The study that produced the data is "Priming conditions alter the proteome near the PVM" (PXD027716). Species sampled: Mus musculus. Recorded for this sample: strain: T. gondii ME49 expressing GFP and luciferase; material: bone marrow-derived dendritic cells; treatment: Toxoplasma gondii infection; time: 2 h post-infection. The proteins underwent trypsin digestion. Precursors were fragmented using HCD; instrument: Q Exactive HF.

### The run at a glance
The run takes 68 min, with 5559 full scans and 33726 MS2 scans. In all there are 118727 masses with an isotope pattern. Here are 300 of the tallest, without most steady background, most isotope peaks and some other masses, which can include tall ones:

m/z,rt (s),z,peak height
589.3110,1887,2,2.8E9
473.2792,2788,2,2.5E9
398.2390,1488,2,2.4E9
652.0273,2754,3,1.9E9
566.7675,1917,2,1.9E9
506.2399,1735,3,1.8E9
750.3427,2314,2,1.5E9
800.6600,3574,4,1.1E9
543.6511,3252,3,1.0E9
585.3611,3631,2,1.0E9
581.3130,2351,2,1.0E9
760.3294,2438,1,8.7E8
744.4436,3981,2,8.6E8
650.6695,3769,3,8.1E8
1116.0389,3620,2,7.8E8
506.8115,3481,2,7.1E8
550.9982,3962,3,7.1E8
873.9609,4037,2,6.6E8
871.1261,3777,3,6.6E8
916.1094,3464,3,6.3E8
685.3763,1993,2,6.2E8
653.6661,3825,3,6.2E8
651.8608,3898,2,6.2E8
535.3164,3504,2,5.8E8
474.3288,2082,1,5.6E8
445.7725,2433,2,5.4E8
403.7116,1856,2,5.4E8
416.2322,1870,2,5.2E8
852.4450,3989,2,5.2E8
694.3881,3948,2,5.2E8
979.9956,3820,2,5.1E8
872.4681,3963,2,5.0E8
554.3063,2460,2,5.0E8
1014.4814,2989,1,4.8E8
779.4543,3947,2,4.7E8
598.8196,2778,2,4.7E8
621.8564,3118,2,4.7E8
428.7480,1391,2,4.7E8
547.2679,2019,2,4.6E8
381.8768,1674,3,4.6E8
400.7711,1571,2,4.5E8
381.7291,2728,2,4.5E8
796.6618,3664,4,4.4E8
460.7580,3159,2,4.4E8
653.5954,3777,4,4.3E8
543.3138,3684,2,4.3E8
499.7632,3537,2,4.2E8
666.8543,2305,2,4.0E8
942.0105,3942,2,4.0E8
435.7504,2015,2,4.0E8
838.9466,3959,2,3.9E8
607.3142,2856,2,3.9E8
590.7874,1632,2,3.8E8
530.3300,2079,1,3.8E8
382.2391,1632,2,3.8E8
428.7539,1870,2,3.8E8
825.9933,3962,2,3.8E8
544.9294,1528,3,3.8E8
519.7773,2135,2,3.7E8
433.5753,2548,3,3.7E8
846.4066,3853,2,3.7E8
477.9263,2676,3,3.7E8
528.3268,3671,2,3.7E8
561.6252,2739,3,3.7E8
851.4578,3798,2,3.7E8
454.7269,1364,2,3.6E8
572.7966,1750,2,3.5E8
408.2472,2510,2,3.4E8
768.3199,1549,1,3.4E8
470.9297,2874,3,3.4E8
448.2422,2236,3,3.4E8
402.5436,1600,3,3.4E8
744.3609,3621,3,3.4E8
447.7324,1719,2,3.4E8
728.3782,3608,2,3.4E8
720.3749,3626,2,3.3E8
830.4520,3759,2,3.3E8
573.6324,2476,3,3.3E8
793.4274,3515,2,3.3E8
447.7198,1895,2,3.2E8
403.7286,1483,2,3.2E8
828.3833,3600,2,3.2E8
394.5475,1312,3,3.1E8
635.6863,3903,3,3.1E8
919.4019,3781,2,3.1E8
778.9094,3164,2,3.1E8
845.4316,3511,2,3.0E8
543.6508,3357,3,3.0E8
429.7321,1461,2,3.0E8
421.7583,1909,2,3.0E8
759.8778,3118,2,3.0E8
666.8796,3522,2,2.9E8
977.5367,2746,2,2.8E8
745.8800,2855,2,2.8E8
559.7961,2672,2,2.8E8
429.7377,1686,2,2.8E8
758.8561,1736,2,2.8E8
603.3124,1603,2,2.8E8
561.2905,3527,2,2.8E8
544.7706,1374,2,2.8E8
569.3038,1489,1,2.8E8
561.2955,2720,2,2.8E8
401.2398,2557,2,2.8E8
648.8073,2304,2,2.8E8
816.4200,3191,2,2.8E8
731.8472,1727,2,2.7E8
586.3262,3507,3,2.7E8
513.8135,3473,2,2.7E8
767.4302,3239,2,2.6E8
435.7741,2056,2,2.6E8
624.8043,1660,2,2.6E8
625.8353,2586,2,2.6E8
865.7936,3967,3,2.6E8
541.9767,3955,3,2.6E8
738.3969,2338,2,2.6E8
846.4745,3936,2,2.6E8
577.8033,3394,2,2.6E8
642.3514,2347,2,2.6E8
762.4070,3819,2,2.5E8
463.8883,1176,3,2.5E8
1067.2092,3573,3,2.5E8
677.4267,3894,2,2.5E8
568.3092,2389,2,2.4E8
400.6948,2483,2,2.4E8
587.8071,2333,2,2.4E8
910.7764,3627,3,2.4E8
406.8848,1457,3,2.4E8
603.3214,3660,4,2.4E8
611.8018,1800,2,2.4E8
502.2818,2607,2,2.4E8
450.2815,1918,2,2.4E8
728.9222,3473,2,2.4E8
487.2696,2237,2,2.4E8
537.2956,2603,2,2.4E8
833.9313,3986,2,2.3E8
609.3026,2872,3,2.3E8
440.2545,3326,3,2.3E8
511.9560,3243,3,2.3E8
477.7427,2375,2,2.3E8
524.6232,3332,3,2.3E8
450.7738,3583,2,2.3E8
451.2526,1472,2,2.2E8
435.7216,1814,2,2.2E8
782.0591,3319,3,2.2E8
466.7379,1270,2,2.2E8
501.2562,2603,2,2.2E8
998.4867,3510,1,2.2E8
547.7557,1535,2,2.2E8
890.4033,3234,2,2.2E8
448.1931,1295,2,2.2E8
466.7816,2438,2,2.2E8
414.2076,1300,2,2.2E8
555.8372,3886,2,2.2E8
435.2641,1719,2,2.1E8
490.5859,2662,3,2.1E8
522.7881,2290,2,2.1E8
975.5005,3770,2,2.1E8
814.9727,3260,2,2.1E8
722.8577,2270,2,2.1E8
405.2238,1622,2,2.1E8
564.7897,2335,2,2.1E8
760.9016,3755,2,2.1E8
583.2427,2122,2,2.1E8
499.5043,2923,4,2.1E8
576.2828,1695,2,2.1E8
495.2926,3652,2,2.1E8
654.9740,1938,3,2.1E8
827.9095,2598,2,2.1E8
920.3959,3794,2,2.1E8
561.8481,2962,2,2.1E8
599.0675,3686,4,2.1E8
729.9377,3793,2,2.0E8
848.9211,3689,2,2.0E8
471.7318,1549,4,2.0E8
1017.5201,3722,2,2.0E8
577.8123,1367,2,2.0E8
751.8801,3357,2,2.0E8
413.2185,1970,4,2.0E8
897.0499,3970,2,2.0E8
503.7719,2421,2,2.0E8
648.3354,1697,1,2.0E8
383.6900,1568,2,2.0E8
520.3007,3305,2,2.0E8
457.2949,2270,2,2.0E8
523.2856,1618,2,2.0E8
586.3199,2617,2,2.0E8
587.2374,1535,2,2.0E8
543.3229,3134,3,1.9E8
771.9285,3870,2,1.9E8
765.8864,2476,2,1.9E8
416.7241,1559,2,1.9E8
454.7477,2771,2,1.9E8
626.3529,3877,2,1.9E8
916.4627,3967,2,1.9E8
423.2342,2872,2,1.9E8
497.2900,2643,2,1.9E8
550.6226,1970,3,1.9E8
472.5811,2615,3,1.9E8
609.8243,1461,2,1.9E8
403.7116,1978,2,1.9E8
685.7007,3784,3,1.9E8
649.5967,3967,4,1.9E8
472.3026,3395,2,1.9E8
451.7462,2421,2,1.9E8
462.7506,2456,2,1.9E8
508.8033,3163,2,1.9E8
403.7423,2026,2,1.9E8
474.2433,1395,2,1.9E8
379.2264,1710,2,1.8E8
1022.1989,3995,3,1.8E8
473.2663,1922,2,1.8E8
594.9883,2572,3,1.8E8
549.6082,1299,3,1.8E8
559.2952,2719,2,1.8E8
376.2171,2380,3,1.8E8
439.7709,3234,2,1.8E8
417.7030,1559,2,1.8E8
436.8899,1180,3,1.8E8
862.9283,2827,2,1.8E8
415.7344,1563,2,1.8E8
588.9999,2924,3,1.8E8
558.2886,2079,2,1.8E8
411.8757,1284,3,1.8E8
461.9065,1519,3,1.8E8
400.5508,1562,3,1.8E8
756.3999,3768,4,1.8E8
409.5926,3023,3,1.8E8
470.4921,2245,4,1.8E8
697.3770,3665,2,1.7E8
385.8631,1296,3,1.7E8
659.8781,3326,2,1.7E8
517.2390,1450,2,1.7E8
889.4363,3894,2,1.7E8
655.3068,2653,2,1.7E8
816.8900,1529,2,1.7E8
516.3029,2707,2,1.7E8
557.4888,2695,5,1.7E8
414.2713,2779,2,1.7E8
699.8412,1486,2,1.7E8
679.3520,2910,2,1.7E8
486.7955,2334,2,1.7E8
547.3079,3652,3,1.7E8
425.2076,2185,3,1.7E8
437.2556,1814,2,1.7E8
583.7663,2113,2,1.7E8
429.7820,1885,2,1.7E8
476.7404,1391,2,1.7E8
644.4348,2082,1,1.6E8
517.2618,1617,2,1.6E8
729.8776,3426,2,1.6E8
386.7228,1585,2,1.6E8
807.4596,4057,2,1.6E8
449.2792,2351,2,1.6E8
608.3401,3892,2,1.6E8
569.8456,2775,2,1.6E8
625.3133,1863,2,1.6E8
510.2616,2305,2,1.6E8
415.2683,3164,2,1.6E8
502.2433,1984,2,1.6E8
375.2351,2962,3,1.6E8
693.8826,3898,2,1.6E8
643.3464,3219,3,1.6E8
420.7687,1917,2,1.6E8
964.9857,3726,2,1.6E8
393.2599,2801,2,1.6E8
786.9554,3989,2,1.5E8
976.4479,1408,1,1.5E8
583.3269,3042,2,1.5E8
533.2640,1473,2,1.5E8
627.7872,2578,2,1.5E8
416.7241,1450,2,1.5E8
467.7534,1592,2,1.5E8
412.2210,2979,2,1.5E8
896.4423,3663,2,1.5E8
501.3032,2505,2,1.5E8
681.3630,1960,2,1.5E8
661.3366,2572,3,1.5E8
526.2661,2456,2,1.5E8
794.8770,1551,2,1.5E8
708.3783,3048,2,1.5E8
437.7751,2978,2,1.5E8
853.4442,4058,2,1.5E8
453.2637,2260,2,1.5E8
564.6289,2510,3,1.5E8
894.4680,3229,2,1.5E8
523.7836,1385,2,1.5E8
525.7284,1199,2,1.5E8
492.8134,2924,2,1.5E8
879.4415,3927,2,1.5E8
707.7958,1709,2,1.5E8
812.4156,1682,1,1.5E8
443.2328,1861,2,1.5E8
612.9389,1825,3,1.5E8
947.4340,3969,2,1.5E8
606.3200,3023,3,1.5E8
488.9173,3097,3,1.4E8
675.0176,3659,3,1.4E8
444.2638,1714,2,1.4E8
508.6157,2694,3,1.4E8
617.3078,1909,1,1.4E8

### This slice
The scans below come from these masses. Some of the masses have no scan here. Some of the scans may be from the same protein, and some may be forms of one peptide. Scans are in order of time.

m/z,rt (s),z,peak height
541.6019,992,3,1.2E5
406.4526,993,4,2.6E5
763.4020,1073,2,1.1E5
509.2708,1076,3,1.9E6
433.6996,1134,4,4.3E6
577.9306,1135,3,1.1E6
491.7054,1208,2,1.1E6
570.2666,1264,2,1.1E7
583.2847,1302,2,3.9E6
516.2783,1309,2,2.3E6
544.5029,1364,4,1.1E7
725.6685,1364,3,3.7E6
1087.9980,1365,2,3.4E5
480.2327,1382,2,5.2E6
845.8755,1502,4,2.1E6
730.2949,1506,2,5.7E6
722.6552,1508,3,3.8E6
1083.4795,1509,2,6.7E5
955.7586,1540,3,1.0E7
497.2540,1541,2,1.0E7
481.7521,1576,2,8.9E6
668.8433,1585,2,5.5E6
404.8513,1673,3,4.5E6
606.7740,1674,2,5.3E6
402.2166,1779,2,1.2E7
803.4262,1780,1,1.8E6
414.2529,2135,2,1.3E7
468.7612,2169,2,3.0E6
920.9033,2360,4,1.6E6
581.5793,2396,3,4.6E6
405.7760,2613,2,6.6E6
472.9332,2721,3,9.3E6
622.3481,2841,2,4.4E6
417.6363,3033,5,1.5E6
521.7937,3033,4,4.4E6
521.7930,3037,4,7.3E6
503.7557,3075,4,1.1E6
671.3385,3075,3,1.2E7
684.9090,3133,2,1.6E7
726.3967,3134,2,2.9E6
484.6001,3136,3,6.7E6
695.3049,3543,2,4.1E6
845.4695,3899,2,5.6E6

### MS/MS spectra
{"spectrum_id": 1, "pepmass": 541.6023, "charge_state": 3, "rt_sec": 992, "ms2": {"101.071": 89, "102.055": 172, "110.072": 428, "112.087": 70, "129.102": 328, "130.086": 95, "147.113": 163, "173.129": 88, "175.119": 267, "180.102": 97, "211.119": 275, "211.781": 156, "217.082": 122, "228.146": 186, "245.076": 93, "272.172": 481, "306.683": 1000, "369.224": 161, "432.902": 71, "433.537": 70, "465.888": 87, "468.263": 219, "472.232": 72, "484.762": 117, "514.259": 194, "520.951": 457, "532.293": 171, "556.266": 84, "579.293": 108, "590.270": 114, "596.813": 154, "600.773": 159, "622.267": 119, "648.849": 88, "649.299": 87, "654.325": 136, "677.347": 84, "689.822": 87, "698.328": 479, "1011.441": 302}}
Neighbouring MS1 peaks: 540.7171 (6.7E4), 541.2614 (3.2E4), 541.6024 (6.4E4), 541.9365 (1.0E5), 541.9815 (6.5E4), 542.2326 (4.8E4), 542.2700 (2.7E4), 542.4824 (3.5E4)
What each peak is: E immonium at 102.055, R-NH3 immonium at 112.087, y1 at 175.119, b2-NH3 at 211.119, int ES at 217.082, b2 at 228.146, int ED at 245.076, y2 at 272.172, y5++ at 306.683, y3 at 369.224, y11+++ at 433.537, y12+++ at 465.888, y8++ at 472.232, y12-NH3++ at 689.822, y12++ at 698.328, b9 at 1011.441
Match: ARPPEESEDSRPPR
Est. probability: 90%
Protein: Histone-lysine N-methyltransferase 2D (Kmt2d, Q6PDK2)

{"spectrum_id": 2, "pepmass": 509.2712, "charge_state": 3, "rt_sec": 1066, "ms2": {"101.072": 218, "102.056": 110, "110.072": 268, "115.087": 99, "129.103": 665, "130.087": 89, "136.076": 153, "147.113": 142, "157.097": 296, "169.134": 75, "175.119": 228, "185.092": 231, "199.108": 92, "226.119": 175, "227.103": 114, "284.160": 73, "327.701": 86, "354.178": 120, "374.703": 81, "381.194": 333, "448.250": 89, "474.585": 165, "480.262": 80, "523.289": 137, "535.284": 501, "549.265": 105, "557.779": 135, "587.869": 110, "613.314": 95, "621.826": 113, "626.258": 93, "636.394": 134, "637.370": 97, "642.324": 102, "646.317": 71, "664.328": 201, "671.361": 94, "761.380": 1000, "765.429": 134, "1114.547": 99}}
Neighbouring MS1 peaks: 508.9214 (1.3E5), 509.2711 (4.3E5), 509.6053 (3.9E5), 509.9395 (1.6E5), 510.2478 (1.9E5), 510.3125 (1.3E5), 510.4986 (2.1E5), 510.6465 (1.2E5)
What each peak is: Q immonium at 101.072, E immonium at 102.056, a2 at 157.097, y1 at 175.119, b2 at 185.092, int PE-CO at 199.108, int PQ at 226.119, int PE at 227.103, b3 at 284.160, int PQQ at 354.178, b7-NH3++ at 374.703, y7++ at 381.194, y4 at 448.250, y13+++ at 480.262, y5 at 535.284, y10-NH3++ at 549.265, y10++ at 557.779, y11-NH3++ at 613.314, y11++ at 621.826, b6 at 637.370, y6-H2O at 646.317, y6 at 664.328, y12++ at 671.361, y7 at 761.380, b7 at 765.429, y10 at 1114.547
Match: SPVKPQQPESTTAR
Est. probability: 99%
Protein: HEAT repeat-containing protein 6 (Heatr6, Q6P1G0)

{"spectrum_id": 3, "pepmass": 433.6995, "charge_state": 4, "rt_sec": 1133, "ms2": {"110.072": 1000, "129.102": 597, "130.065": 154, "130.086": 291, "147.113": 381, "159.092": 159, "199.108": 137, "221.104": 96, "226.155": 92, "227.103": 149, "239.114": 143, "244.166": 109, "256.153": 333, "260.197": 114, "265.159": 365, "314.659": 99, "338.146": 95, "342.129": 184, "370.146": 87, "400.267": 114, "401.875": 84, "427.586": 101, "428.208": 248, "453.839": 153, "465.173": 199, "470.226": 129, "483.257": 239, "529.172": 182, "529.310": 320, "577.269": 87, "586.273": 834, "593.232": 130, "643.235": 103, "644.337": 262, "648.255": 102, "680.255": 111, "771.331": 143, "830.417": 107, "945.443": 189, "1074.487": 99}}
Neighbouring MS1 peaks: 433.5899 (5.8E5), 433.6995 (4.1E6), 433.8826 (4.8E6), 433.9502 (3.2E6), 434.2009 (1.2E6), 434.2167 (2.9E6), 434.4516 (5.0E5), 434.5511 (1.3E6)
What each peak is: H immonium at 110.072, y1-H2O at 129.102, y1-NH3 at 130.086, y1 at 147.113, b2-CH4SO at 221.104, y2 at 260.197, y10+++ at 401.875, b11+++ at 453.839, b4-CH4SO at 465.173, y8++ at 483.257, b4 at 529.172, int PDHQD at 593.232, b11++ at 680.255
Match: HM(ox)EDTHPDHQDILK
Est. probability: 90%
Protein: Rho guanine nucleotide exchange factor 6 (Arhgef6, Q8K4I3)
Likely interfering peptide: KPEDWDERPK [z=3] - b2 at 226.155, y2 at 244.166, y3 at 400.267, b4 at 470.226, y4 at 529.310, y5 at 644.337, b6 at 771.331, y6 at 830.417, y7 at 945.443, y8 at 1074.487

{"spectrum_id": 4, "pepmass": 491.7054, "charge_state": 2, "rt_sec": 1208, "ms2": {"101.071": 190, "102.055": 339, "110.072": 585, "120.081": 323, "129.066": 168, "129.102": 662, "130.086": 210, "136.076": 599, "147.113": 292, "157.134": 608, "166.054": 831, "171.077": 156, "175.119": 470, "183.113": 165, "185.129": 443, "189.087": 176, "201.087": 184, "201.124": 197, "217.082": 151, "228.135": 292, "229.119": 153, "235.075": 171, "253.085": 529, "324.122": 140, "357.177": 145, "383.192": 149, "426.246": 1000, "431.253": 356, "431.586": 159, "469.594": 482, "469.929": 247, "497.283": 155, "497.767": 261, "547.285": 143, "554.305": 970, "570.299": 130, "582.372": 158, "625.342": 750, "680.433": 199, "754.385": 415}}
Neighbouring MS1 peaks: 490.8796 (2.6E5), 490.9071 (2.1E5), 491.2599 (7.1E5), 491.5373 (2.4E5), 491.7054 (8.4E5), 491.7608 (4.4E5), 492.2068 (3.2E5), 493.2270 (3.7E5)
What each peak is: E immonium at 102.055, a2 at 157.134, y1 at 166.054, b2 at 185.129, y2-CH4SO at 189.087, y2-H2O at 235.075, y2 at 253.085, y3 at 324.122, b4-H2O at 383.192
Match: LAESEEASM(ox)
Est. probability: 70%
Protein: 26S proteasome non-ATPase regulatory subunit 10 (Psmd10, Q9Z2X2), if the peptide is right

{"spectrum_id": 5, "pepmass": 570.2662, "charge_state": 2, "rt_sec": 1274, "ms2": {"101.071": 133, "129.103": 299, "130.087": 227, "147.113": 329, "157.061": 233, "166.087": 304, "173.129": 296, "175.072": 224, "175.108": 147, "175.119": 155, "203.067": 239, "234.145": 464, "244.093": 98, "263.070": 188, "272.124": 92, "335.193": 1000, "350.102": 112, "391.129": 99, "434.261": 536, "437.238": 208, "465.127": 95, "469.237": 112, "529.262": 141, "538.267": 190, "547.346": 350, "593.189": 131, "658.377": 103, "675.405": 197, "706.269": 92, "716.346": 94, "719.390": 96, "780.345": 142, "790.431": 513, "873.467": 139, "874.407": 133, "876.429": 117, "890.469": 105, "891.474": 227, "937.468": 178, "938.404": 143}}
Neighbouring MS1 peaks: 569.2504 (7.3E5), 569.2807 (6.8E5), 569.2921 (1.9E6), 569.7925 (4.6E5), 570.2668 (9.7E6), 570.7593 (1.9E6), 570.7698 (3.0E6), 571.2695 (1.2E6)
What each peak is: Q immonium at 101.071, y1-H2O at 129.103, y1-NH3 at 130.087, y1 at 147.113, a2 at 175.072, b2 at 203.067, y2 at 234.145, int DQ at 244.093, int DM(ox) at 263.070, y3 at 335.193, b3 at 350.102, int M(ox)DQ at 391.129, y4 at 434.261, y8-CH4SO++ at 437.238, b4 at 465.127, y8++ at 469.237, precursor-CH4SO++ at 538.267, y5 at 547.346, b5 at 593.189, y6-NH3 at 658.377, y6 at 675.405, b6 at 706.269, y7 at 790.431, y8-CH4SO at 873.467, y8 at 937.468
Match: SDM(ox)DQIVTSK
Est. probability: 99%
Protein: Protein Niban 1 (Niban1, Q3UW53)

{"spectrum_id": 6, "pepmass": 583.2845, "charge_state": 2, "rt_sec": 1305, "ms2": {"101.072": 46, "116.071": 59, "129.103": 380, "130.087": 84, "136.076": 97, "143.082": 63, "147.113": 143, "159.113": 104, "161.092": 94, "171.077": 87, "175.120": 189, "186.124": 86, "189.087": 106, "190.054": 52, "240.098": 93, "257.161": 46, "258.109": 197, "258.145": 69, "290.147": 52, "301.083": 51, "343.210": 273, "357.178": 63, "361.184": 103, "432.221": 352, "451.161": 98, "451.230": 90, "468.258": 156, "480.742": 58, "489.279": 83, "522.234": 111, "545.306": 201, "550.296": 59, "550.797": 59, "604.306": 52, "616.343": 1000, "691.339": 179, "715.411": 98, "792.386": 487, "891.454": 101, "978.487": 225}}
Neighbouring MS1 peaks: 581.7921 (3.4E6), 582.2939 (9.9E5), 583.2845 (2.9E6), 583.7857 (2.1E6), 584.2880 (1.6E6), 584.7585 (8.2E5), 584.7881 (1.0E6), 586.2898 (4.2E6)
What each peak is: y1 at 175.120, b2 at 186.124, int AAD at 258.109, y2 at 290.147, y3 at 361.184, y4 at 432.221, b4 at 451.161, y5 at 545.306, y6 at 616.343, y7 at 715.411
Match: GKNC(triox)VAIAADR
Est. probability: 85%
Protein: Proteasome subunit beta type-3 (Psmb3, Q9R1P1)

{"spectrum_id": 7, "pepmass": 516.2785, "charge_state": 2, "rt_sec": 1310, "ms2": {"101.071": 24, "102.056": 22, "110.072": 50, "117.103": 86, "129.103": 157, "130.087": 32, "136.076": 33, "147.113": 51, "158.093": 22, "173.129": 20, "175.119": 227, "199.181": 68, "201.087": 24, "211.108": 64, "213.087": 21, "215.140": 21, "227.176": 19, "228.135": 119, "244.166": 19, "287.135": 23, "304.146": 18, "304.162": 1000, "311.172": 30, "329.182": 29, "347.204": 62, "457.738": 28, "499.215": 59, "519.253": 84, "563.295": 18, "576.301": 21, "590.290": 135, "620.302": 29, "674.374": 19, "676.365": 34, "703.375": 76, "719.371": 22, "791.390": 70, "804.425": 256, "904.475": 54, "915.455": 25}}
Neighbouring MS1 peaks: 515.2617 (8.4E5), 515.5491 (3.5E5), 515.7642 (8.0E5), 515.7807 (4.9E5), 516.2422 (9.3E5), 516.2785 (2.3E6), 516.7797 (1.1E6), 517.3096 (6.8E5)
What each peak is: Q immonium at 101.071, y1-NH3 at 158.093, y1 at 175.119, b2-NH3 at 211.108, b2 at 228.135, y6-NH3++ at 287.135, b3-H2O at 311.172, b3 at 329.182, y3 at 347.204, y9-H2O++ at 457.738, y5 at 519.253, y6 at 590.290, y7 at 703.375, y8 at 804.425, y9-NH3 at 915.455
Match: VQTLAGDTAR
Est. probability: 99%
Protein: HEAT repeat-containing protein 6 (Heatr6, Q6P1G0)

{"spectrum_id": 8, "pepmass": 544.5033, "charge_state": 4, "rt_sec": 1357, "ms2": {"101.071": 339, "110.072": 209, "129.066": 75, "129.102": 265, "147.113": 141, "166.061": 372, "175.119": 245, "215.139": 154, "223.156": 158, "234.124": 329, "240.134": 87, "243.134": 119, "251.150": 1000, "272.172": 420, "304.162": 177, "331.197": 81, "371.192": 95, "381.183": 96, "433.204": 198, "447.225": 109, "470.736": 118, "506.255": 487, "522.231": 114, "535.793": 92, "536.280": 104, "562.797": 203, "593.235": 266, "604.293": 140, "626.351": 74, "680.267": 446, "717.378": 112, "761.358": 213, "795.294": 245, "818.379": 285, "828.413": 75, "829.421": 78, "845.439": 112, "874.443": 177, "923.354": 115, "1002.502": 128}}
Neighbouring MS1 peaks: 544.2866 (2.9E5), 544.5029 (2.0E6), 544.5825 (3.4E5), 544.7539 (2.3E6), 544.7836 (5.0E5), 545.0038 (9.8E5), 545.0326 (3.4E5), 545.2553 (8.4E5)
What each peak is: Q immonium at 101.071, H immonium at 110.072, y1 at 175.119, a2 at 223.156, int PAA at 240.134, b2 at 251.150, y2 at 304.162, y3 at 433.204, b9++ at 470.736, b10++ at 506.255, int PEASH at 522.231, b11++ at 562.797, y4 at 593.235, y5 at 680.267, y6 at 795.294, y7 at 923.354
Match: IHPEASHPAAIQQDSC(cam)EER
Est. probability: 99%
Protein: Protein Niban 1 (Niban1, Q3UW53)

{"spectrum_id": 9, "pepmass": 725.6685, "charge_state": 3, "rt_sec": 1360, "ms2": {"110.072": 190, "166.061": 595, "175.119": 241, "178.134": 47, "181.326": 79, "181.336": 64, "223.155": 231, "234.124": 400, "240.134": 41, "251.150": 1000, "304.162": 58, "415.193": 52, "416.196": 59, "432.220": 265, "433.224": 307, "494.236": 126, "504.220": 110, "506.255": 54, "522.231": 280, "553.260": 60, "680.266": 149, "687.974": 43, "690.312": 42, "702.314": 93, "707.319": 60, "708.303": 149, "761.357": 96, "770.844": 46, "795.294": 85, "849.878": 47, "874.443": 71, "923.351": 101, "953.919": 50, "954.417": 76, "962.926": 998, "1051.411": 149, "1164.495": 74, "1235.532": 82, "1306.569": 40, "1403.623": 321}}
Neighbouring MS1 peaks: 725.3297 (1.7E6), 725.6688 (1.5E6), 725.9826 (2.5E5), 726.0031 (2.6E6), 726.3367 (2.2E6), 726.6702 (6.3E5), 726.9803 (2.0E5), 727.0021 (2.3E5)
Same neutral mass as scan 8, at another charge and at about the same time. Recurring here: scan 8's b2, b10++, y1, y2, y5, y6 and y7.
What each peak is: H immonium at 110.072, y1 at 175.119, a2 at 223.155, int PAA at 240.134, b2 at 251.150, y2 at 304.162, y3-H2O at 415.193, b10++ at 506.255, int PEASH at 522.231, y5 at 680.266, y18+++ at 687.974, y12++ at 702.314, y13++ at 770.844, y6 at 795.294, y15++ at 849.878, y7 at 923.351, y17-H2O++ at 953.919, y17-NH3++ at 954.417, y17++ at 962.926, y8 at 1051.411, y9 at 1164.495, y10 at 1235.532, y11 at 1306.569, y12 at 1403.623
Match: IHPEASHPAAIQQDSC(cam)EER
Est. probability: 99%
Protein: Protein Niban 1 (Niban1, Q3UW53)

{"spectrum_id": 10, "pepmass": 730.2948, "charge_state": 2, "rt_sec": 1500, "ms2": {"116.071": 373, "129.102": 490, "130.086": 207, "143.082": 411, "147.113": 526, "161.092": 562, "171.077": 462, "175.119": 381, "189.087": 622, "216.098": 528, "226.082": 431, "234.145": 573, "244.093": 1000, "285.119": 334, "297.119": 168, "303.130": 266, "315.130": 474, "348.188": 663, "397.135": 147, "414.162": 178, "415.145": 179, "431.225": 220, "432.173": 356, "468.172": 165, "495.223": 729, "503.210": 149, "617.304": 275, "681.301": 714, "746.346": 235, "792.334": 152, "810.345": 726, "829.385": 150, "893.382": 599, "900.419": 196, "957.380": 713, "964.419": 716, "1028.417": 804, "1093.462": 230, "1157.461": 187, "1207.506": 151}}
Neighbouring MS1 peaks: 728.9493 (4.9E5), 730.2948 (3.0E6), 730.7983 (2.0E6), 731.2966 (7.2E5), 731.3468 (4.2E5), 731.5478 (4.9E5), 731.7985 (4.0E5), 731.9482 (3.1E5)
What each peak is: y1-H2O at 129.102, y1-NH3 at 130.086, y1 at 147.113, a2 at 161.092, b2-H2O at 171.077, b2 at 189.087, int TN at 216.098, int NE-H2O at 226.082, y2 at 234.145, int NE at 244.093, b3-H2O at 285.119, int NEA-H2O at 297.119, b3 at 303.130, int NEA at 315.130, y3 at 348.188, b4-H2O at 414.162, b4-NH3 at 415.145, y4-CH4SO at 431.225, b4 at 432.173, y4 at 495.223, b5 at 503.210, y5-CH4SO at 617.304, y5 at 681.301, y6-CH4SO at 746.346, y6-H2O at 792.334, y6 at 810.345, y7-CH4SO at 893.382, y7 at 957.380, y8-CH4SO at 964.419, y8 at 1028.417, y9-CH4SO at 1093.462, y9 at 1157.461, y10-CH4SO at 1207.506
Match: STNEAM(ox)EWM(ox)NSK
Est. probability: 99%
Protein: Heat shock 70 kDa protein 4 (Hspa4, Q61316)

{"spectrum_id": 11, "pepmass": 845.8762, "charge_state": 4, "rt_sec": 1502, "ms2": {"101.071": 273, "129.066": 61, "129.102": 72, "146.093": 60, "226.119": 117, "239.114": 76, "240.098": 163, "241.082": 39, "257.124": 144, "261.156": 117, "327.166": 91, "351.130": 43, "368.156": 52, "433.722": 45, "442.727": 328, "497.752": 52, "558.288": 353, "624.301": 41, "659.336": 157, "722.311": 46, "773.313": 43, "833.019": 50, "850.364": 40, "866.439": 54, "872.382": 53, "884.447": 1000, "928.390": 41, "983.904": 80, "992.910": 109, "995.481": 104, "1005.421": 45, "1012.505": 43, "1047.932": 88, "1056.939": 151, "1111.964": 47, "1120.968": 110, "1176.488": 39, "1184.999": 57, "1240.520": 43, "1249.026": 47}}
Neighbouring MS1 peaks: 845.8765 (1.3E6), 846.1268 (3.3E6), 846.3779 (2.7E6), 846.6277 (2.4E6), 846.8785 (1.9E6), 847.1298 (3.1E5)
What each peak is: Q immonium at 101.071, y1-H2O at 129.102, int QP at 226.119, int HT at 239.114, b2-H2O at 241.082, int QQ at 257.124, y2 at 261.156, int PQT at 327.166, int HTE at 368.156, y8-H2O++ at 433.722, y8++ at 442.727, y9-H2O++ at 497.752, y5 at 558.288, int PQTPAE at 624.301, y6 at 659.336, int PHTEEQ at 722.311, b6-H2O at 773.313, b20+++ at 833.019, y8-H2O at 866.439, b7-H2O at 872.382, y8 at 884.447, b15++ at 928.390, b16-H2O++ at 983.904, b16++ at 992.910, b8 at 1005.421, y9 at 1012.505, b17-H2O++ at 1047.932, b17++ at 1056.939, b18-H2O++ at 1111.964, b18++ at 1120.968, b19-NH3++ at 1176.488, b19++ at 1184.999, b20-NH3++ at 1240.520, b20++ at 1249.026
Match: EEEKM(ox)QVDQEEPHTEEQQQQPQTPAENK
Est. probability: 90%
Protein: Heat shock 70 kDa protein 4 (Hspa4, Q61316)

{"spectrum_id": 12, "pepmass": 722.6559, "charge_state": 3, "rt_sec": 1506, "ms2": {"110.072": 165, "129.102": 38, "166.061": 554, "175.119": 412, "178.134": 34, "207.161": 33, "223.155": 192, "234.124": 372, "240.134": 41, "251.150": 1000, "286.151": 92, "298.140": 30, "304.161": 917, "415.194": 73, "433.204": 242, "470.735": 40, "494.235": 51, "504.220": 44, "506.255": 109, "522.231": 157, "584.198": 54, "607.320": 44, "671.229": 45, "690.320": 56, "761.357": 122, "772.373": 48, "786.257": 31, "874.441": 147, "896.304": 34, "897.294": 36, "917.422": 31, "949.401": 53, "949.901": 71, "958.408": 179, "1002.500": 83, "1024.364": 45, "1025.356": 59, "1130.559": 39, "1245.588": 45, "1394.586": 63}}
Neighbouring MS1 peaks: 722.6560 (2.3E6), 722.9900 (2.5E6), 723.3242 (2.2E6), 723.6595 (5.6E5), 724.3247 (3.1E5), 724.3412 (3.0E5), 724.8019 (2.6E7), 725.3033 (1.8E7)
Compared with scan 9, the neutral mass is about 9.04 Da lighter. The peaks in common include scan 9's b2, b10++, y1 and y2. Moved by the same mass, divided by the ion's charge: scan 9's y5 to 671.229, y6 to 786.257, y12 to 1394.586, y17++ to 958.408.
What each peak is: H immonium at 110.072, y1 at 175.119, a2 at 223.155, int PAA at 240.134, b2 at 251.150, y2-H2O at 286.151, int PEA at 298.140, y2 at 304.161, y3-H2O at 415.194, y3 at 433.204, b9++ at 470.735, b10++ at 506.255, int PEASH at 522.231, y4 at 584.198, y5 at 671.229, b7 at 772.373, y6 at 786.257, y7-H2O at 896.304, y7-NH3 at 897.294, y17-H2O++ at 949.401, y17-NH3++ at 949.901, y17++ at 958.408, y8-H2O at 1024.364, y8-NH3 at 1025.356, y12 at 1394.586
Match: IHPEASHPAAIQQDSC(triox)EER
Est. probability: 90%
Protein: Protein Niban 1 (Niban1, Q3UW53)

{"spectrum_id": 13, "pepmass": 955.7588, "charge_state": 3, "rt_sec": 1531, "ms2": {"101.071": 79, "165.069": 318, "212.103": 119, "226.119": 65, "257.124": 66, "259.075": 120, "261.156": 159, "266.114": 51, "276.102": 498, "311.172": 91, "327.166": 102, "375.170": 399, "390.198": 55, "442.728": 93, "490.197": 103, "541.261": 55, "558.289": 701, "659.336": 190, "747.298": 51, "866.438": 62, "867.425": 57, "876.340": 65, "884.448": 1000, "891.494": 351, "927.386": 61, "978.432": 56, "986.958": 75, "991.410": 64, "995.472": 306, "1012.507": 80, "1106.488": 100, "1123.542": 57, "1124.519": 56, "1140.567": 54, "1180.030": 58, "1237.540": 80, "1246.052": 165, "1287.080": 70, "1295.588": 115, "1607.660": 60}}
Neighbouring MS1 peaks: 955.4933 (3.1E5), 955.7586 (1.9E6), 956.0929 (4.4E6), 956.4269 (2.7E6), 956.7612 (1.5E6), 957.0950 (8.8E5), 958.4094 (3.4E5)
Compared with scan 11, the neutral mass is about 515.22 Da lighter. Shared peaks include scan 11's y2, y5, y6, y8, y8++ and y9. Shifted by that mass, divided by the ion's charge: scan 11's b8 to 490.197 (b4 here), b19++ to 927.386 (b15++ here), b20++ to 991.410 (b16++ here).
What each peak is: Q immonium at 101.071, b2-CH4SO at 212.103, int QP at 226.119, int QQ at 257.124, b2-NH3 at 259.075, y2 at 261.156, b2 at 276.102, b3-CH4SO at 311.172, int PQT at 327.166, b3 at 375.170, y3 at 390.198, y8++ at 442.728, b4 at 490.197, y5-NH3 at 541.261, y5 at 558.289, y6 at 659.336, b6 at 747.298, y8-H2O at 866.438, y8-NH3 at 867.425, b7 at 876.340, y8 at 884.448, b15++ at 927.386, y17-NH3++ at 986.958, b16++ at 991.410, y17++ at 995.472, y9 at 1012.507, y10-NH3 at 1123.542, y19++ at 1124.519, y10 at 1140.567, y20-NH3++ at 1180.030, y21-NH3++ at 1237.540, y21++ at 1246.052, y22-NH3++ at 1287.080, y22++ at 1295.588
Match: M(ox)QVDQEEPHTEEQQQQPQTPAENK
Est. probability: 99%
Protein: Heat shock 70 kDa protein 4 (Hspa4, Q61316)

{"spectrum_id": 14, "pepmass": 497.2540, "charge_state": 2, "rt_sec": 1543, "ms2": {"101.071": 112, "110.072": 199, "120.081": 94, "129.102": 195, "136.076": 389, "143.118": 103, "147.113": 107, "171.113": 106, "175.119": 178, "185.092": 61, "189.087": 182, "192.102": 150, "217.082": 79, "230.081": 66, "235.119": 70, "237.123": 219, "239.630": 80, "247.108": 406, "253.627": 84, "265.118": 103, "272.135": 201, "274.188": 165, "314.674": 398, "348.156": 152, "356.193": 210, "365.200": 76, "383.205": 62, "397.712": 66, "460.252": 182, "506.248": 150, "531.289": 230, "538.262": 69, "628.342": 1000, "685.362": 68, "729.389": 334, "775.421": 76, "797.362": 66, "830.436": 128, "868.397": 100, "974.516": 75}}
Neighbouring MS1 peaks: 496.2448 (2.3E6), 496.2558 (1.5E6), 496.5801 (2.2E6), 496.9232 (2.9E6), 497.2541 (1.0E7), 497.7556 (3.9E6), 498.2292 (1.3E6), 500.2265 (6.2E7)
What each peak is: Y immonium at 136.076, y1 at 175.119, a2 at 237.123, b2-H2O at 247.108, b2 at 265.118, y2 at 274.188, y6++ at 314.674, b3-H2O at 348.156, y7-H2O++ at 356.193, y7++ at 365.200, y4 at 460.252, y5 at 531.289, y6 at 628.342, y7 at 729.389, y8 at 830.436
Match: YTTPAGEVR
Est. probability: 99%
Protein: Puromycin-sensitive aminopeptidase (Npepps, Q11011)
Likely interfering peptide: RDPHLAC(cam)VAYER [z=3] - b2 at 272.135, b4 at 506.248, y4 at 538.262, y6 at 797.362, y7 at 868.397

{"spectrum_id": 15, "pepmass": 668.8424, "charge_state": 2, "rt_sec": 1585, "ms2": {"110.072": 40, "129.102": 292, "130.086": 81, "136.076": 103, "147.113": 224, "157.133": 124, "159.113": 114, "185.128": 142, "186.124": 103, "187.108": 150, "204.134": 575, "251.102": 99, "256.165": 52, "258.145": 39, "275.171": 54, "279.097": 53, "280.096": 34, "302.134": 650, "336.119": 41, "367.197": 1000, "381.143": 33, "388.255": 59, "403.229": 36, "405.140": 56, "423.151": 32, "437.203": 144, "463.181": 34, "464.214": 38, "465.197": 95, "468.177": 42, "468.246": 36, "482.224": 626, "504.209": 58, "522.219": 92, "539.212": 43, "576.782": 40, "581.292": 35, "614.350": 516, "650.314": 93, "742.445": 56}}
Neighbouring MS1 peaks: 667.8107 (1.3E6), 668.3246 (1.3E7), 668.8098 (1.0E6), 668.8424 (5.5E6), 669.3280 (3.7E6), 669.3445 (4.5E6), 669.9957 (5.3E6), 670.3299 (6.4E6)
What each peak is: y1-H2O at 129.102, y1-NH3 at 130.086, y1 at 147.113, a2 at 157.133, b2 at 185.128, b3 at 256.165, y2-NH3 at 258.145, y2 at 275.171, int TC(triox)K at 381.143, y3 at 388.255, int STC(triox)K at 468.177, int PELQ at 468.246, y10++ at 576.782, y5 at 614.350, y6 at 742.445
Match: ALASTC(triox)KPELQK
Est. probability: 85%
Protein: Protein Niban 1 (Niban1, Q3UW53)

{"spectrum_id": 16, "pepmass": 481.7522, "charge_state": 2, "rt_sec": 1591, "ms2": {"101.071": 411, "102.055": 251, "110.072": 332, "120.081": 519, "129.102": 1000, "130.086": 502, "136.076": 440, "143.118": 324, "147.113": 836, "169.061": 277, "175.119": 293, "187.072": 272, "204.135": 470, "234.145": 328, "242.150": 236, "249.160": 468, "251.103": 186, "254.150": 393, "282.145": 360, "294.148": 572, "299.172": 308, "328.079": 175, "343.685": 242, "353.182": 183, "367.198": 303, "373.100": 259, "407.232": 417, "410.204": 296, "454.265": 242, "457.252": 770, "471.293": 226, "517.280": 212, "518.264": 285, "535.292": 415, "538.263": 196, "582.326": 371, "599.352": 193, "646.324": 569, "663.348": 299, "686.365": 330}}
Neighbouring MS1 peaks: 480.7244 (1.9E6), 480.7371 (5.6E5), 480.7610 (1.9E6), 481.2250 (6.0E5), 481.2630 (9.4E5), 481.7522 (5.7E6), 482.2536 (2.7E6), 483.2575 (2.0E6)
What each peak is: Q immonium at 101.071, a1 at 102.055, y1-H2O at 129.102, y1-NH3 at 130.086, y1 at 147.113, b2-H2O at 169.061, b2 at 187.072, b3-H2O at 282.145, y2 at 294.148, int GLQ at 299.172, y3 at 407.232, b4-H2O at 410.204, y4-CH4SO at 471.293, y4-H2O at 517.280, y4-NH3 at 518.264, y4 at 535.292, b5-H2O at 538.263, y5-CH4SO at 599.352, y5-NH3 at 646.324, y5 at 663.348
Match: EGLQQLM(ox)K
Est. probability: 99%
Protein: Protein Niban 1 (Niban1, Q3UW53)

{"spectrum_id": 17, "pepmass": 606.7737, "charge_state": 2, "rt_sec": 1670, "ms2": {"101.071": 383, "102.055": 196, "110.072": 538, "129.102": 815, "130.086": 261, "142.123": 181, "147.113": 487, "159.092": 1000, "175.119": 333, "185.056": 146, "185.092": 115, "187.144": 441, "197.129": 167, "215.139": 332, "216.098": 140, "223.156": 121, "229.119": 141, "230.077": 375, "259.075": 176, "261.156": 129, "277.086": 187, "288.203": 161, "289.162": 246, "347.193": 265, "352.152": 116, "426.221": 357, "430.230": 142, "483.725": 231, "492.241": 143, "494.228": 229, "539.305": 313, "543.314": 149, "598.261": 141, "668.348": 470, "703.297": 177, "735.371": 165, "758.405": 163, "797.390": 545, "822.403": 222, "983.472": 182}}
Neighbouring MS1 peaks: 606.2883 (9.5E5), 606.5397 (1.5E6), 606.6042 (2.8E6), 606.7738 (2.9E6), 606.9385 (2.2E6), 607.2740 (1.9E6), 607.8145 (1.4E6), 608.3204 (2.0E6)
What each peak is: E immonium at 102.055, H immonium at 110.072, W immonium at 159.092, y1 at 175.119, b2 at 230.077, y2 at 289.162, y3 at 426.221, y7-NH3++ at 483.725, y7++ at 492.241, y4 at 539.305, precursor-NH3++ at 598.261, y5 at 668.348, y6 at 797.390, y7 at 983.472
Match: DNWEELHNR
Est. probability: 99%
Protein: Puromycin-sensitive aminopeptidase (Npepps, Q11011)

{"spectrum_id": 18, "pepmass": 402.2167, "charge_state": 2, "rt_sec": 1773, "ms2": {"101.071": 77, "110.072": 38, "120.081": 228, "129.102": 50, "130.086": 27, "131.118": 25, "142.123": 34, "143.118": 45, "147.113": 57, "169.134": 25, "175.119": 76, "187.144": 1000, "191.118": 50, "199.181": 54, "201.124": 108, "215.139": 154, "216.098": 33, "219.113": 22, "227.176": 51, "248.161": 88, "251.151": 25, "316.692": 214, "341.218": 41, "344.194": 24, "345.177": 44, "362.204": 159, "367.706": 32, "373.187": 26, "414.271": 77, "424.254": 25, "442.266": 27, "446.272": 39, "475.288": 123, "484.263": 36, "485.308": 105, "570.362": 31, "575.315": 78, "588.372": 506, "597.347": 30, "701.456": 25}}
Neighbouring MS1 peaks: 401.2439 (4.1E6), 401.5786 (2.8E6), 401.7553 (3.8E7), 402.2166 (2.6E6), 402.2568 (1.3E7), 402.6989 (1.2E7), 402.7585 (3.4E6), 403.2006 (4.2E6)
What each peak is: y1 at 175.119, a2 at 201.124, y4 at 446.272, y5 at 575.315
Match: DLEGTIR
Est. probability: 90%
Protein: Protein Niban 1 (Niban1, Q3UW53)

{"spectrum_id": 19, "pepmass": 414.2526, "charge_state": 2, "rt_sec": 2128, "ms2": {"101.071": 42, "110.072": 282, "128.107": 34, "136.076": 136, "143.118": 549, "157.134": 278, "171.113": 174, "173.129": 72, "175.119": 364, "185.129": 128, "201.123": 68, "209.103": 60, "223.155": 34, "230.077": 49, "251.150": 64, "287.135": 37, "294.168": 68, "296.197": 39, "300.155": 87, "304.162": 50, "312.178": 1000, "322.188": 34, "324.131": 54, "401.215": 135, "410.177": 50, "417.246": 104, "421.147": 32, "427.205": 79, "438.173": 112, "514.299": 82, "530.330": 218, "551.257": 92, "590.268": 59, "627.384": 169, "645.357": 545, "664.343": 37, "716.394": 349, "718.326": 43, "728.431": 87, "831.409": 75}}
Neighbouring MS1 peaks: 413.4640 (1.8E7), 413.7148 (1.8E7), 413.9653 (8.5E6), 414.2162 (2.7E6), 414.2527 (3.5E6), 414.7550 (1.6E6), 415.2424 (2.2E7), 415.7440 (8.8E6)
What each peak is: a2 at 173.129, y1 at 175.119, b2 at 201.123, y2-NH3 at 287.135, b3-H2O at 296.197, y2 at 304.162, y3 at 401.215, y4 at 514.299, y5 at 627.384, y6 at 728.431
Match: VTLLPER
Est. probability: 99%
Protein: Protein Niban 1 (Niban1, Q3UW53)

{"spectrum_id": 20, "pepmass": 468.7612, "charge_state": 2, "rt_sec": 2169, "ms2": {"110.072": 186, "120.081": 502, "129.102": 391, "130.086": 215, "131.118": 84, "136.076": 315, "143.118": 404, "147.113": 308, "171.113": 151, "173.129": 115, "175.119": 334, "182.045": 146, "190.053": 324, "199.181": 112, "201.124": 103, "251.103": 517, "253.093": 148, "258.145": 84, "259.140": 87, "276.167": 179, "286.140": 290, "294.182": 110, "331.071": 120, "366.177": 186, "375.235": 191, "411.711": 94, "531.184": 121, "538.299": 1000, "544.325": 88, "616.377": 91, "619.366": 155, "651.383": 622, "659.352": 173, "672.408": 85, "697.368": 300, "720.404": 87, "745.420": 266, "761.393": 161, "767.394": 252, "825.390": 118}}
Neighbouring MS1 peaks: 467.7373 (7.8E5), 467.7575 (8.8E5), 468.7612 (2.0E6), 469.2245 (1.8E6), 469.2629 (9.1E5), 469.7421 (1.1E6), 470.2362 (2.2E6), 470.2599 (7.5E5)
What each peak is: Y immonium at 136.076, y1 at 175.119, a3 at 258.145, y2-NH3 at 259.140, y2 at 276.167, b3 at 286.140, y3 at 375.235, y4 at 538.299, y5 at 651.383
Match: GDIIYVTR
Est. probability: 99%
Protein: Rho guanine nucleotide exchange factor 6 (Arhgef6, Q8K4I3)

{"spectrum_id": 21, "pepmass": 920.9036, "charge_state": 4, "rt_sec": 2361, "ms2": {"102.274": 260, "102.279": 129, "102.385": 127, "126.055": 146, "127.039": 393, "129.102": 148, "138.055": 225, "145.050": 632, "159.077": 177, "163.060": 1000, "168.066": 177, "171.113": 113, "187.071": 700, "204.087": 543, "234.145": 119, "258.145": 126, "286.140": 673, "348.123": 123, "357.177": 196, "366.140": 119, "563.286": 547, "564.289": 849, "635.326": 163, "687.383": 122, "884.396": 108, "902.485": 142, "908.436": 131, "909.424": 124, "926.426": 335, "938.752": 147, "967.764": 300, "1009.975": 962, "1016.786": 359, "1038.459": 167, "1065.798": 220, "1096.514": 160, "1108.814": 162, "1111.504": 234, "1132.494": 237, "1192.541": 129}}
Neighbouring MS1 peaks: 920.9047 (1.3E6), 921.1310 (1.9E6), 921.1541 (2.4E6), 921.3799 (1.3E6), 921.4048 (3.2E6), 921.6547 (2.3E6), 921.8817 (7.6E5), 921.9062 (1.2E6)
What each peak is: y1-H2O at 129.102, a2 at 159.077, b2 at 187.071, y2 at 234.145, a3 at 258.145, b3 at 286.140, int AEM(ox) at 348.123, b4 at 357.177, y25+++ at 884.396, y9 at 909.424, y18++ at 926.426, y26+++ at 938.752, y28+++ at 1016.786, y10 at 1038.459, y29+++ at 1065.798, y21++ at 1096.514, y30+++ at 1108.814, y31+++ at 1132.494
Match: GEVAEM(ox)FSYEESNPKDPAAETESKEESTEASASK
Est. probability: 90%
Protein: Signal peptide peptidase (Hm13, Q9D8V0)

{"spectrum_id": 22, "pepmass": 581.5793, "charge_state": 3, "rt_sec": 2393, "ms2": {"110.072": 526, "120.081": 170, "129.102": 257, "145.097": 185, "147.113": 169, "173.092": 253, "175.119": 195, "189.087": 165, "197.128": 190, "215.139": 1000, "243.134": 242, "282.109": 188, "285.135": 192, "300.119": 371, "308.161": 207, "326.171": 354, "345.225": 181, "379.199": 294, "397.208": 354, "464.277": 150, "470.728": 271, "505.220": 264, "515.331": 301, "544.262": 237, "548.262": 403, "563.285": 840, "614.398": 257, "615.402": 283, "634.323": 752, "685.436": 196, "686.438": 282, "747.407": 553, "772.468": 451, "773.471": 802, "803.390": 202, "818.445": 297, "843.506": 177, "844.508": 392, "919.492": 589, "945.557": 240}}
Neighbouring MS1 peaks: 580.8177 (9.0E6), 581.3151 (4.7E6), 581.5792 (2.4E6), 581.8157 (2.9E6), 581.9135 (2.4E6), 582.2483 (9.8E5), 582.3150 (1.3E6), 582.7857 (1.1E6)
What each peak is: H immonium at 110.072, F immonium at 120.081, y1-H2O at 129.102, y1 at 147.113, y8++ at 470.728, b4 at 505.220, y9++ at 544.262, y7 at 803.390
Match: HGYFC(triox)FHEAAEQQK
Est. probability: 40%
Protein: Protein Niban 1 (Niban1, Q3UW53), if the peptide is right

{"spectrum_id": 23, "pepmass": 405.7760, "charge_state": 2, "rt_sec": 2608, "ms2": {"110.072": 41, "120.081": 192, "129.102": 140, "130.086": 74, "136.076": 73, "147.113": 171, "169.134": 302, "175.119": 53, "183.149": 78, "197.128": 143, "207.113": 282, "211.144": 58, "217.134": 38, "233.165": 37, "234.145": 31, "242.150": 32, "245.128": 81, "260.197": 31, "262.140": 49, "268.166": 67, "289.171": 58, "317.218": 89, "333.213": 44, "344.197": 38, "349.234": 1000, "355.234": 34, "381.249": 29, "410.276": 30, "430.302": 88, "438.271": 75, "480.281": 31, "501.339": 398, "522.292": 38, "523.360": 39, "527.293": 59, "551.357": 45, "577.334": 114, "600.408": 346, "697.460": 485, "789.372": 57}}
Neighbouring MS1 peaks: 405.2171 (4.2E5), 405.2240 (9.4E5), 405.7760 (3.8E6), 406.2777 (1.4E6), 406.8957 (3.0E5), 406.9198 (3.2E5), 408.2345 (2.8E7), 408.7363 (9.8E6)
What each peak is: y1-H2O at 129.102, y1-NH3 at 130.086, y1 at 147.113, int PV-CO at 169.134, a2 at 183.149, int PV at 197.128, b2 at 211.144, int ALG at 242.150, y2 at 260.197, int PVA at 268.166, y3 at 317.218, y7++ at 349.234, int ALGL at 355.234, b4 at 381.249, y4 at 430.302, int PVALG at 438.271, y5 at 501.339, a6 at 523.360, b6 at 551.357, y6 at 600.408, y7 at 697.460
Match: IPVALGLK
Est. probability: 99%
Protein: Interleukin-1 beta (Il1b, P10749)

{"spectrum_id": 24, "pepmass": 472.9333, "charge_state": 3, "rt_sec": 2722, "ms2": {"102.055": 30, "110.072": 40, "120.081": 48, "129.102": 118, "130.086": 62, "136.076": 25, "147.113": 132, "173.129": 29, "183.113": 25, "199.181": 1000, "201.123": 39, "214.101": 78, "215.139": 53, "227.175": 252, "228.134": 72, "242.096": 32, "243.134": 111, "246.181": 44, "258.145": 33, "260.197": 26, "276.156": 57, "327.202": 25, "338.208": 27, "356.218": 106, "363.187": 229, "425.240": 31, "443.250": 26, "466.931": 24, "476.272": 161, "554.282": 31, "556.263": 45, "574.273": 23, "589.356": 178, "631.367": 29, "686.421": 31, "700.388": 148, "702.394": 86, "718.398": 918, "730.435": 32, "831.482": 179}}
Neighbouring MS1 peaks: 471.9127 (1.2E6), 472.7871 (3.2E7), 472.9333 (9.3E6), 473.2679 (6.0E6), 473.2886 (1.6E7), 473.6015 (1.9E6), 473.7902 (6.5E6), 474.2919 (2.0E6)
What each peak is: a1 at 102.055, H immonium at 110.072, y1-H2O at 129.102, y1-NH3 at 130.086, y1 at 147.113, y2 at 260.197, precursor-H2O+++ at 466.931, b5-H2O at 556.263, b5 at 574.273, y5 at 631.367, y6 at 730.435
Match: EGHIHIVEELLK
Est. probability: 90%
Protein: Kinase D-interacting substrate of 220 kDa (Kidins220, E9Q9B7)
Likely interfering peptide: LIEILSEK [z=2] - b2 at 227.175, y2 at 276.156, b3 at 356.218, y3 at 363.187, y4 at 476.272, y5 at 589.356, y6 at 718.398, y7 at 831.482

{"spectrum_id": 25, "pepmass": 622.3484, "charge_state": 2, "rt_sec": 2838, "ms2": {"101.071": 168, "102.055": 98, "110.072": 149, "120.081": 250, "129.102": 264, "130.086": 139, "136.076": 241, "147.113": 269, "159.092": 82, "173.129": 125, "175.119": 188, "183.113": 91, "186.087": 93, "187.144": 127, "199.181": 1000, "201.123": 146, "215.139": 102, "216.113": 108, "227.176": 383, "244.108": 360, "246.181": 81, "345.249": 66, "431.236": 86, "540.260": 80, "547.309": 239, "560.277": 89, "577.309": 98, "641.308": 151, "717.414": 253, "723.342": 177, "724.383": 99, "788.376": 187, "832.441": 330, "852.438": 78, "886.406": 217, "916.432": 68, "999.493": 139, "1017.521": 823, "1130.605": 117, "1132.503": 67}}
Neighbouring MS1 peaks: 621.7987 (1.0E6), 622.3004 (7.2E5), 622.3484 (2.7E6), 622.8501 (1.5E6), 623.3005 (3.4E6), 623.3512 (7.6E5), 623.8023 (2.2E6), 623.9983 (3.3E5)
What each peak is: nothing assigned
Match: unidentified
Some peaks fit a peptide that may have been co-isolated: GWLYYEAGQR [z=2] - y1 at 175.119, b2 at 244.108, y4 at 431.236, y5 at 560.277, y6 at 723.342, y7 at 886.406, y8 at 999.493

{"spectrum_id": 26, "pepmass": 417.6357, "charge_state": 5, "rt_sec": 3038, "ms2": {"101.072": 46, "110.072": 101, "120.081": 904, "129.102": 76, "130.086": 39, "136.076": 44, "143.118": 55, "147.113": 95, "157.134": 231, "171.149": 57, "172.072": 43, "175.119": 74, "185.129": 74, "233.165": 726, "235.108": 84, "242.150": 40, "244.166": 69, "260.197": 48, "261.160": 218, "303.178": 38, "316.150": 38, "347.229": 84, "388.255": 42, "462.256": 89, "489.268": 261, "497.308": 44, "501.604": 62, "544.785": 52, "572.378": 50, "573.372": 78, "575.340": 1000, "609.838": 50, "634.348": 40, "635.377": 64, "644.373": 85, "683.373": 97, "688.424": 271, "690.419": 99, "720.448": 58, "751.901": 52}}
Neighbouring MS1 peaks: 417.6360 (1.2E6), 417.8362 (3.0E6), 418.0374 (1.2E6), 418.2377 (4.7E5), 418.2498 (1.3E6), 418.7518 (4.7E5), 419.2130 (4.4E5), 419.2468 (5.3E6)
What each peak is: Q immonium at 101.072, H immonium at 110.072, F immonium at 120.081, a2 at 157.134, y1 at 175.119, b2 at 185.129, b3 at 242.150, y8++ at 489.268, y12+++ at 501.604, y9-NH3++ at 544.785, y10++ at 609.838, y11++ at 683.373, y12++ at 751.901
Match: ALGNLLHFLQPSHVERPR
Est. probability: 90%
Protein: HEAT repeat-containing protein 6 (Heatr6, Q6P1G0)

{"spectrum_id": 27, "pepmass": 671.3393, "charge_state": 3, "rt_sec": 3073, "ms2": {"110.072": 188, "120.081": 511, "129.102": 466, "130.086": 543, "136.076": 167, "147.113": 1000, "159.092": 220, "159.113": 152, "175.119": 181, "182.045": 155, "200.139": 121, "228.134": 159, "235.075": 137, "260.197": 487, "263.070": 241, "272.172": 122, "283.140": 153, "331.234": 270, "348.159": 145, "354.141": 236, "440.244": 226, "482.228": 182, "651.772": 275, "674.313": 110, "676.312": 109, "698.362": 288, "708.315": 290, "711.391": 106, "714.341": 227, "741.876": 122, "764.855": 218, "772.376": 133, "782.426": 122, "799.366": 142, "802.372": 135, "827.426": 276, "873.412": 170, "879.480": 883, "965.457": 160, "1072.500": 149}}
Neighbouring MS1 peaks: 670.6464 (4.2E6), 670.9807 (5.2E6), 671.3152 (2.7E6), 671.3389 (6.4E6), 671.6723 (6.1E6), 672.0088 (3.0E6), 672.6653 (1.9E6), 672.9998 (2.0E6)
What each peak is: H immonium at 110.072, y1-H2O at 129.102, y1-NH3 at 130.086, y1 at 147.113, W immonium at 159.092, b6 at 714.341, y6 at 772.376, b7 at 827.426, y8 at 1072.500
Match: KNDIENILNWNVM(ox)QHK
Est. probability: 90%
Protein: Cytoplasmic aconitate hydratase (Aco1, P28271)

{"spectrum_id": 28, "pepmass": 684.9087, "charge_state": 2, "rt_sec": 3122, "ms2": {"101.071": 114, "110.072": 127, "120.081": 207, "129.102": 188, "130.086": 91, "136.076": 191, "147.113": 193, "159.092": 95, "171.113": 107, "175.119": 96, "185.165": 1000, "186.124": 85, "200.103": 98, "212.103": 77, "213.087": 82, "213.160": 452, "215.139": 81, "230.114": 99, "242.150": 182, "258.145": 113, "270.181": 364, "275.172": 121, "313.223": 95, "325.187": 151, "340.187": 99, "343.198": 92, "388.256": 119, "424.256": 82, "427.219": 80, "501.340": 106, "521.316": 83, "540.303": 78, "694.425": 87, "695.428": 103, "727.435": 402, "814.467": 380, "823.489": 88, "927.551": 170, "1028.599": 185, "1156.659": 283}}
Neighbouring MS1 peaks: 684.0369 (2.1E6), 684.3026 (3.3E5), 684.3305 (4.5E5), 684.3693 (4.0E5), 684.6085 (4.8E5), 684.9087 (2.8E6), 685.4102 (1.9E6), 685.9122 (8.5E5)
What each peak is: Q immonium at 101.071, y1-H2O at 129.102, y1-NH3 at 130.086, y1 at 147.113, int LG at 171.113, a2 at 185.165, int GAT-H2O at 212.103, b2 at 213.160, int TL at 215.139, int GAT at 230.114, int IQ at 242.150, y2-NH3 at 258.145, b3 at 270.181, y2 at 275.172, int PEL at 340.187, int LGAT at 343.198, y3 at 388.256, b5-H2O at 424.256, int LSPE at 427.219, y4 at 501.340, y6 at 727.435, y7 at 814.467, y8 at 927.551, y9 at 1028.599, y11 at 1156.659
Match: VLGATLSPELIQK
Est. probability: 99%
Protein: Puromycin-sensitive aminopeptidase (Npepps, Q11011)

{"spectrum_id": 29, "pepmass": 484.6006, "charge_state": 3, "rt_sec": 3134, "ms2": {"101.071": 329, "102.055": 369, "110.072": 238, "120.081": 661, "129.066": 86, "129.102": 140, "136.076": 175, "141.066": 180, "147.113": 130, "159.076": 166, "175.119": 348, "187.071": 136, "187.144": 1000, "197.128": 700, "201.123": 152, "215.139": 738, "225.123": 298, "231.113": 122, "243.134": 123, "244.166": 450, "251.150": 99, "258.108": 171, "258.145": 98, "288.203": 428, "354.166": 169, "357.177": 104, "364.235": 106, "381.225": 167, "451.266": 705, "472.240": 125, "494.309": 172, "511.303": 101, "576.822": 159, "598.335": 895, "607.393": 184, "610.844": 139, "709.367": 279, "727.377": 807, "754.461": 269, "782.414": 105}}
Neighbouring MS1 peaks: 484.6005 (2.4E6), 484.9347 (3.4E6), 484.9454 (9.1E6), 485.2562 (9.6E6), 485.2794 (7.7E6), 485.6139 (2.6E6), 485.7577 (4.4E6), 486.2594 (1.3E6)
What each peak is: Q immonium at 101.071, E immonium at 102.055, H immonium at 110.072, y1-H2O at 129.102, y1 at 147.113, a2 at 159.076, b2 at 187.071, y2-H2O at 258.145, y10++ at 576.822, y6 at 782.414
Match: GELSGLLHQLQEK
Est. probability: 90%
Protein: Kinectin (Ktn1, Q61595)
Likely interfering peptide: TLQEVQFLLHPK [z=3] - b2 at 215.139, y2 at 244.166, y3 at 381.225, b4 at 472.240, y4 at 494.309, y5 at 607.393, y6 at 754.461

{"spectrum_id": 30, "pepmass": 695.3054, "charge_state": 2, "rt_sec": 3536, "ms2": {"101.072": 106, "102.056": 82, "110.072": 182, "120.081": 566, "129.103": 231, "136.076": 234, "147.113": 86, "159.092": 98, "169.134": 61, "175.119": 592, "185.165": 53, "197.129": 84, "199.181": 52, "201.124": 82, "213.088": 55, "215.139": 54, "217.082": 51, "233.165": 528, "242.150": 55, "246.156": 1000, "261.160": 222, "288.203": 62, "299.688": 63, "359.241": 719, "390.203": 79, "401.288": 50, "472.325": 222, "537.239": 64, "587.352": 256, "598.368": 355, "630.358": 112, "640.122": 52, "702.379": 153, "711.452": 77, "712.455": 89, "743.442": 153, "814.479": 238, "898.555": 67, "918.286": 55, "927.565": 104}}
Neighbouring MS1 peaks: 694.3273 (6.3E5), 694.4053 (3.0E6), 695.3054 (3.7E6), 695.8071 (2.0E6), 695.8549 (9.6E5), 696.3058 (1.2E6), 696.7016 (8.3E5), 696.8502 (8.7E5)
What each peak is: E immonium at 102.056, F immonium at 120.081, y1 at 175.119, a2 at 233.165, y2 at 246.156, b2 at 261.160, y3 at 359.241, b3 at 390.203, y4 at 472.325, b4 at 537.239, y5 at 587.352, y6 at 702.379, b7 at 918.286
Match: FLEM(ox)C(triox)DDLLAR
Est. probability: 90%
Protein: Heat shock 70 kDa protein 4 (Hspa4, Q61316)

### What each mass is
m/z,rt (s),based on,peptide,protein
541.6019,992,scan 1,ARPPEESEDSRPPR,Kmt2d
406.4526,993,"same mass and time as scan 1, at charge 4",ARPPEESEDSRPPR,Kmt2d
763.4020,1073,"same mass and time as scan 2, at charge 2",SPVKPQQPESTTAR,Heatr6
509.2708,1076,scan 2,SPVKPQQPESTTAR,Heatr6
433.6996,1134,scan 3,HM(ox)EDTHPDHQDILK,Arhgef6
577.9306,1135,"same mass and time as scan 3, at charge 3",HM(ox)EDTHPDHQDILK,Arhgef6
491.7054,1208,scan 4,LAESEEASM(ox) (uncertain),"Psmd10, if the peptide is right"
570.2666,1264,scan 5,SDM(ox)DQIVTSK,Niban1
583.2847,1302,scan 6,GKNC(triox)VAIAADR,Psmb3
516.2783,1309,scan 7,VQTLAGDTAR,Heatr6
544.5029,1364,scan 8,IHPEASHPAAIQQDSC(cam)EER,Niban1
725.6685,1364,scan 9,IHPEASHPAAIQQDSC(cam)EER,Niban1
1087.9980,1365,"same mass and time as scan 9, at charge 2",IHPEASHPAAIQQDSC(cam)EER,Niban1
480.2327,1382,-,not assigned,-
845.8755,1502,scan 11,EEEKM(ox)QVDQEEPHTEEQQQQPQTPAENK,Hspa4
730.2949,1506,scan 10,STNEAM(ox)EWM(ox)NSK,Hspa4
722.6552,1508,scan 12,IHPEASHPAAIQQDSC(triox)EER,Niban1
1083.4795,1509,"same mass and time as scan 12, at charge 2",IHPEASHPAAIQQDSC(triox)EER,Niban1
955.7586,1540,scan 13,M(ox)QVDQEEPHTEEQQQQPQTPAENK,Hspa4
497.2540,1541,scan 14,YTTPAGEVR,Npepps
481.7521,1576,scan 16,EGLQQLM(ox)K,Niban1
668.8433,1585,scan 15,ALASTC(triox)KPELQK,Niban1
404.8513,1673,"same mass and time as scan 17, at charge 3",DNWEELHNR,Npepps
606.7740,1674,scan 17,DNWEELHNR,Npepps
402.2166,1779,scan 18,DLEGTIR,Niban1
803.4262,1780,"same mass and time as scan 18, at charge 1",DLEGTIR,Niban1
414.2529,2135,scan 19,VTLLPER,Niban1
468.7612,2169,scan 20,GDIIYVTR,Arhgef6
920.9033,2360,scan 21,GEVAEM(ox)FSYEESNPKDPAAETESKEESTEASASK,Hm13
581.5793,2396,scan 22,HGYFC(triox)FHEAAEQQK (only a guess),"Niban1, if the peptide is right"
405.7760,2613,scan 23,IPVALGLK,Il1b
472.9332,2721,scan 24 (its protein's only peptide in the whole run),EGHIHIVEELLK,Kidins220 (rests on one peptide)
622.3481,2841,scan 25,not assigned,-
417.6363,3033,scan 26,ALGNLLHFLQPSHVERPR,Heatr6
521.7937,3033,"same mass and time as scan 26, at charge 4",ALGNLLHFLQPSHVERPR,Heatr6
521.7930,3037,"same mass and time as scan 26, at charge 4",ALGNLLHFLQPSHVERPR,Heatr6
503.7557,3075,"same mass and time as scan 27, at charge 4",KNDIENILNWNVM(ox)QHK,Aco1
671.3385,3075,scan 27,KNDIENILNWNVM(ox)QHK,Aco1
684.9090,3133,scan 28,VLGATLSPELIQK,Npepps
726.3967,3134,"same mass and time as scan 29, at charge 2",GELSGLLHQLQEK,Ktn1
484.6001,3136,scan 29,GELSGLLHQLQEK,Ktn1
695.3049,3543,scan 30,FLEM(ox)C(triox)DDLLAR,Hspa4
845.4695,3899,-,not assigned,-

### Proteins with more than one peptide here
- Scans 2, 7 and 26: 3 peptides of HEAT repeat-containing protein 6 (Heatr6, Q6P1G0). These scans cover residues 297-310, 934-951 and 1145-1154 of its 1184 residues.
- Scans 3 and 20: 2 peptides of Rho guanine nucleotide exchange factor 6 (Arhgef6, Q8K4I3). These scans cover residues 183-190 and 392-405 of its 771 residues.
- Scans 5, 8, 9, 12, 15, 16, 18 and 19: 6 peptides of Protein Niban 1 (Niban1, Q3UW53). These scans cover residues 303-319, 390-397, 412-418, 510-521 and 741-759 of its 926 residues. Scan 22 may belong here too.
- Scans 10, 11, 13 and 30: 4 peptides of Heat shock 70 kDa protein 4 (Hspa4, Q61316). These scans cover residues 306-316, 518-545 and 738-749 of its 841 residues.
- Scans 14, 17 and 28: 3 peptides of Puromycin-sensitive aminopeptidase (Npepps, Q11011). These scans cover residues 165-173, 783-795 and 834-842 of its 920 residues.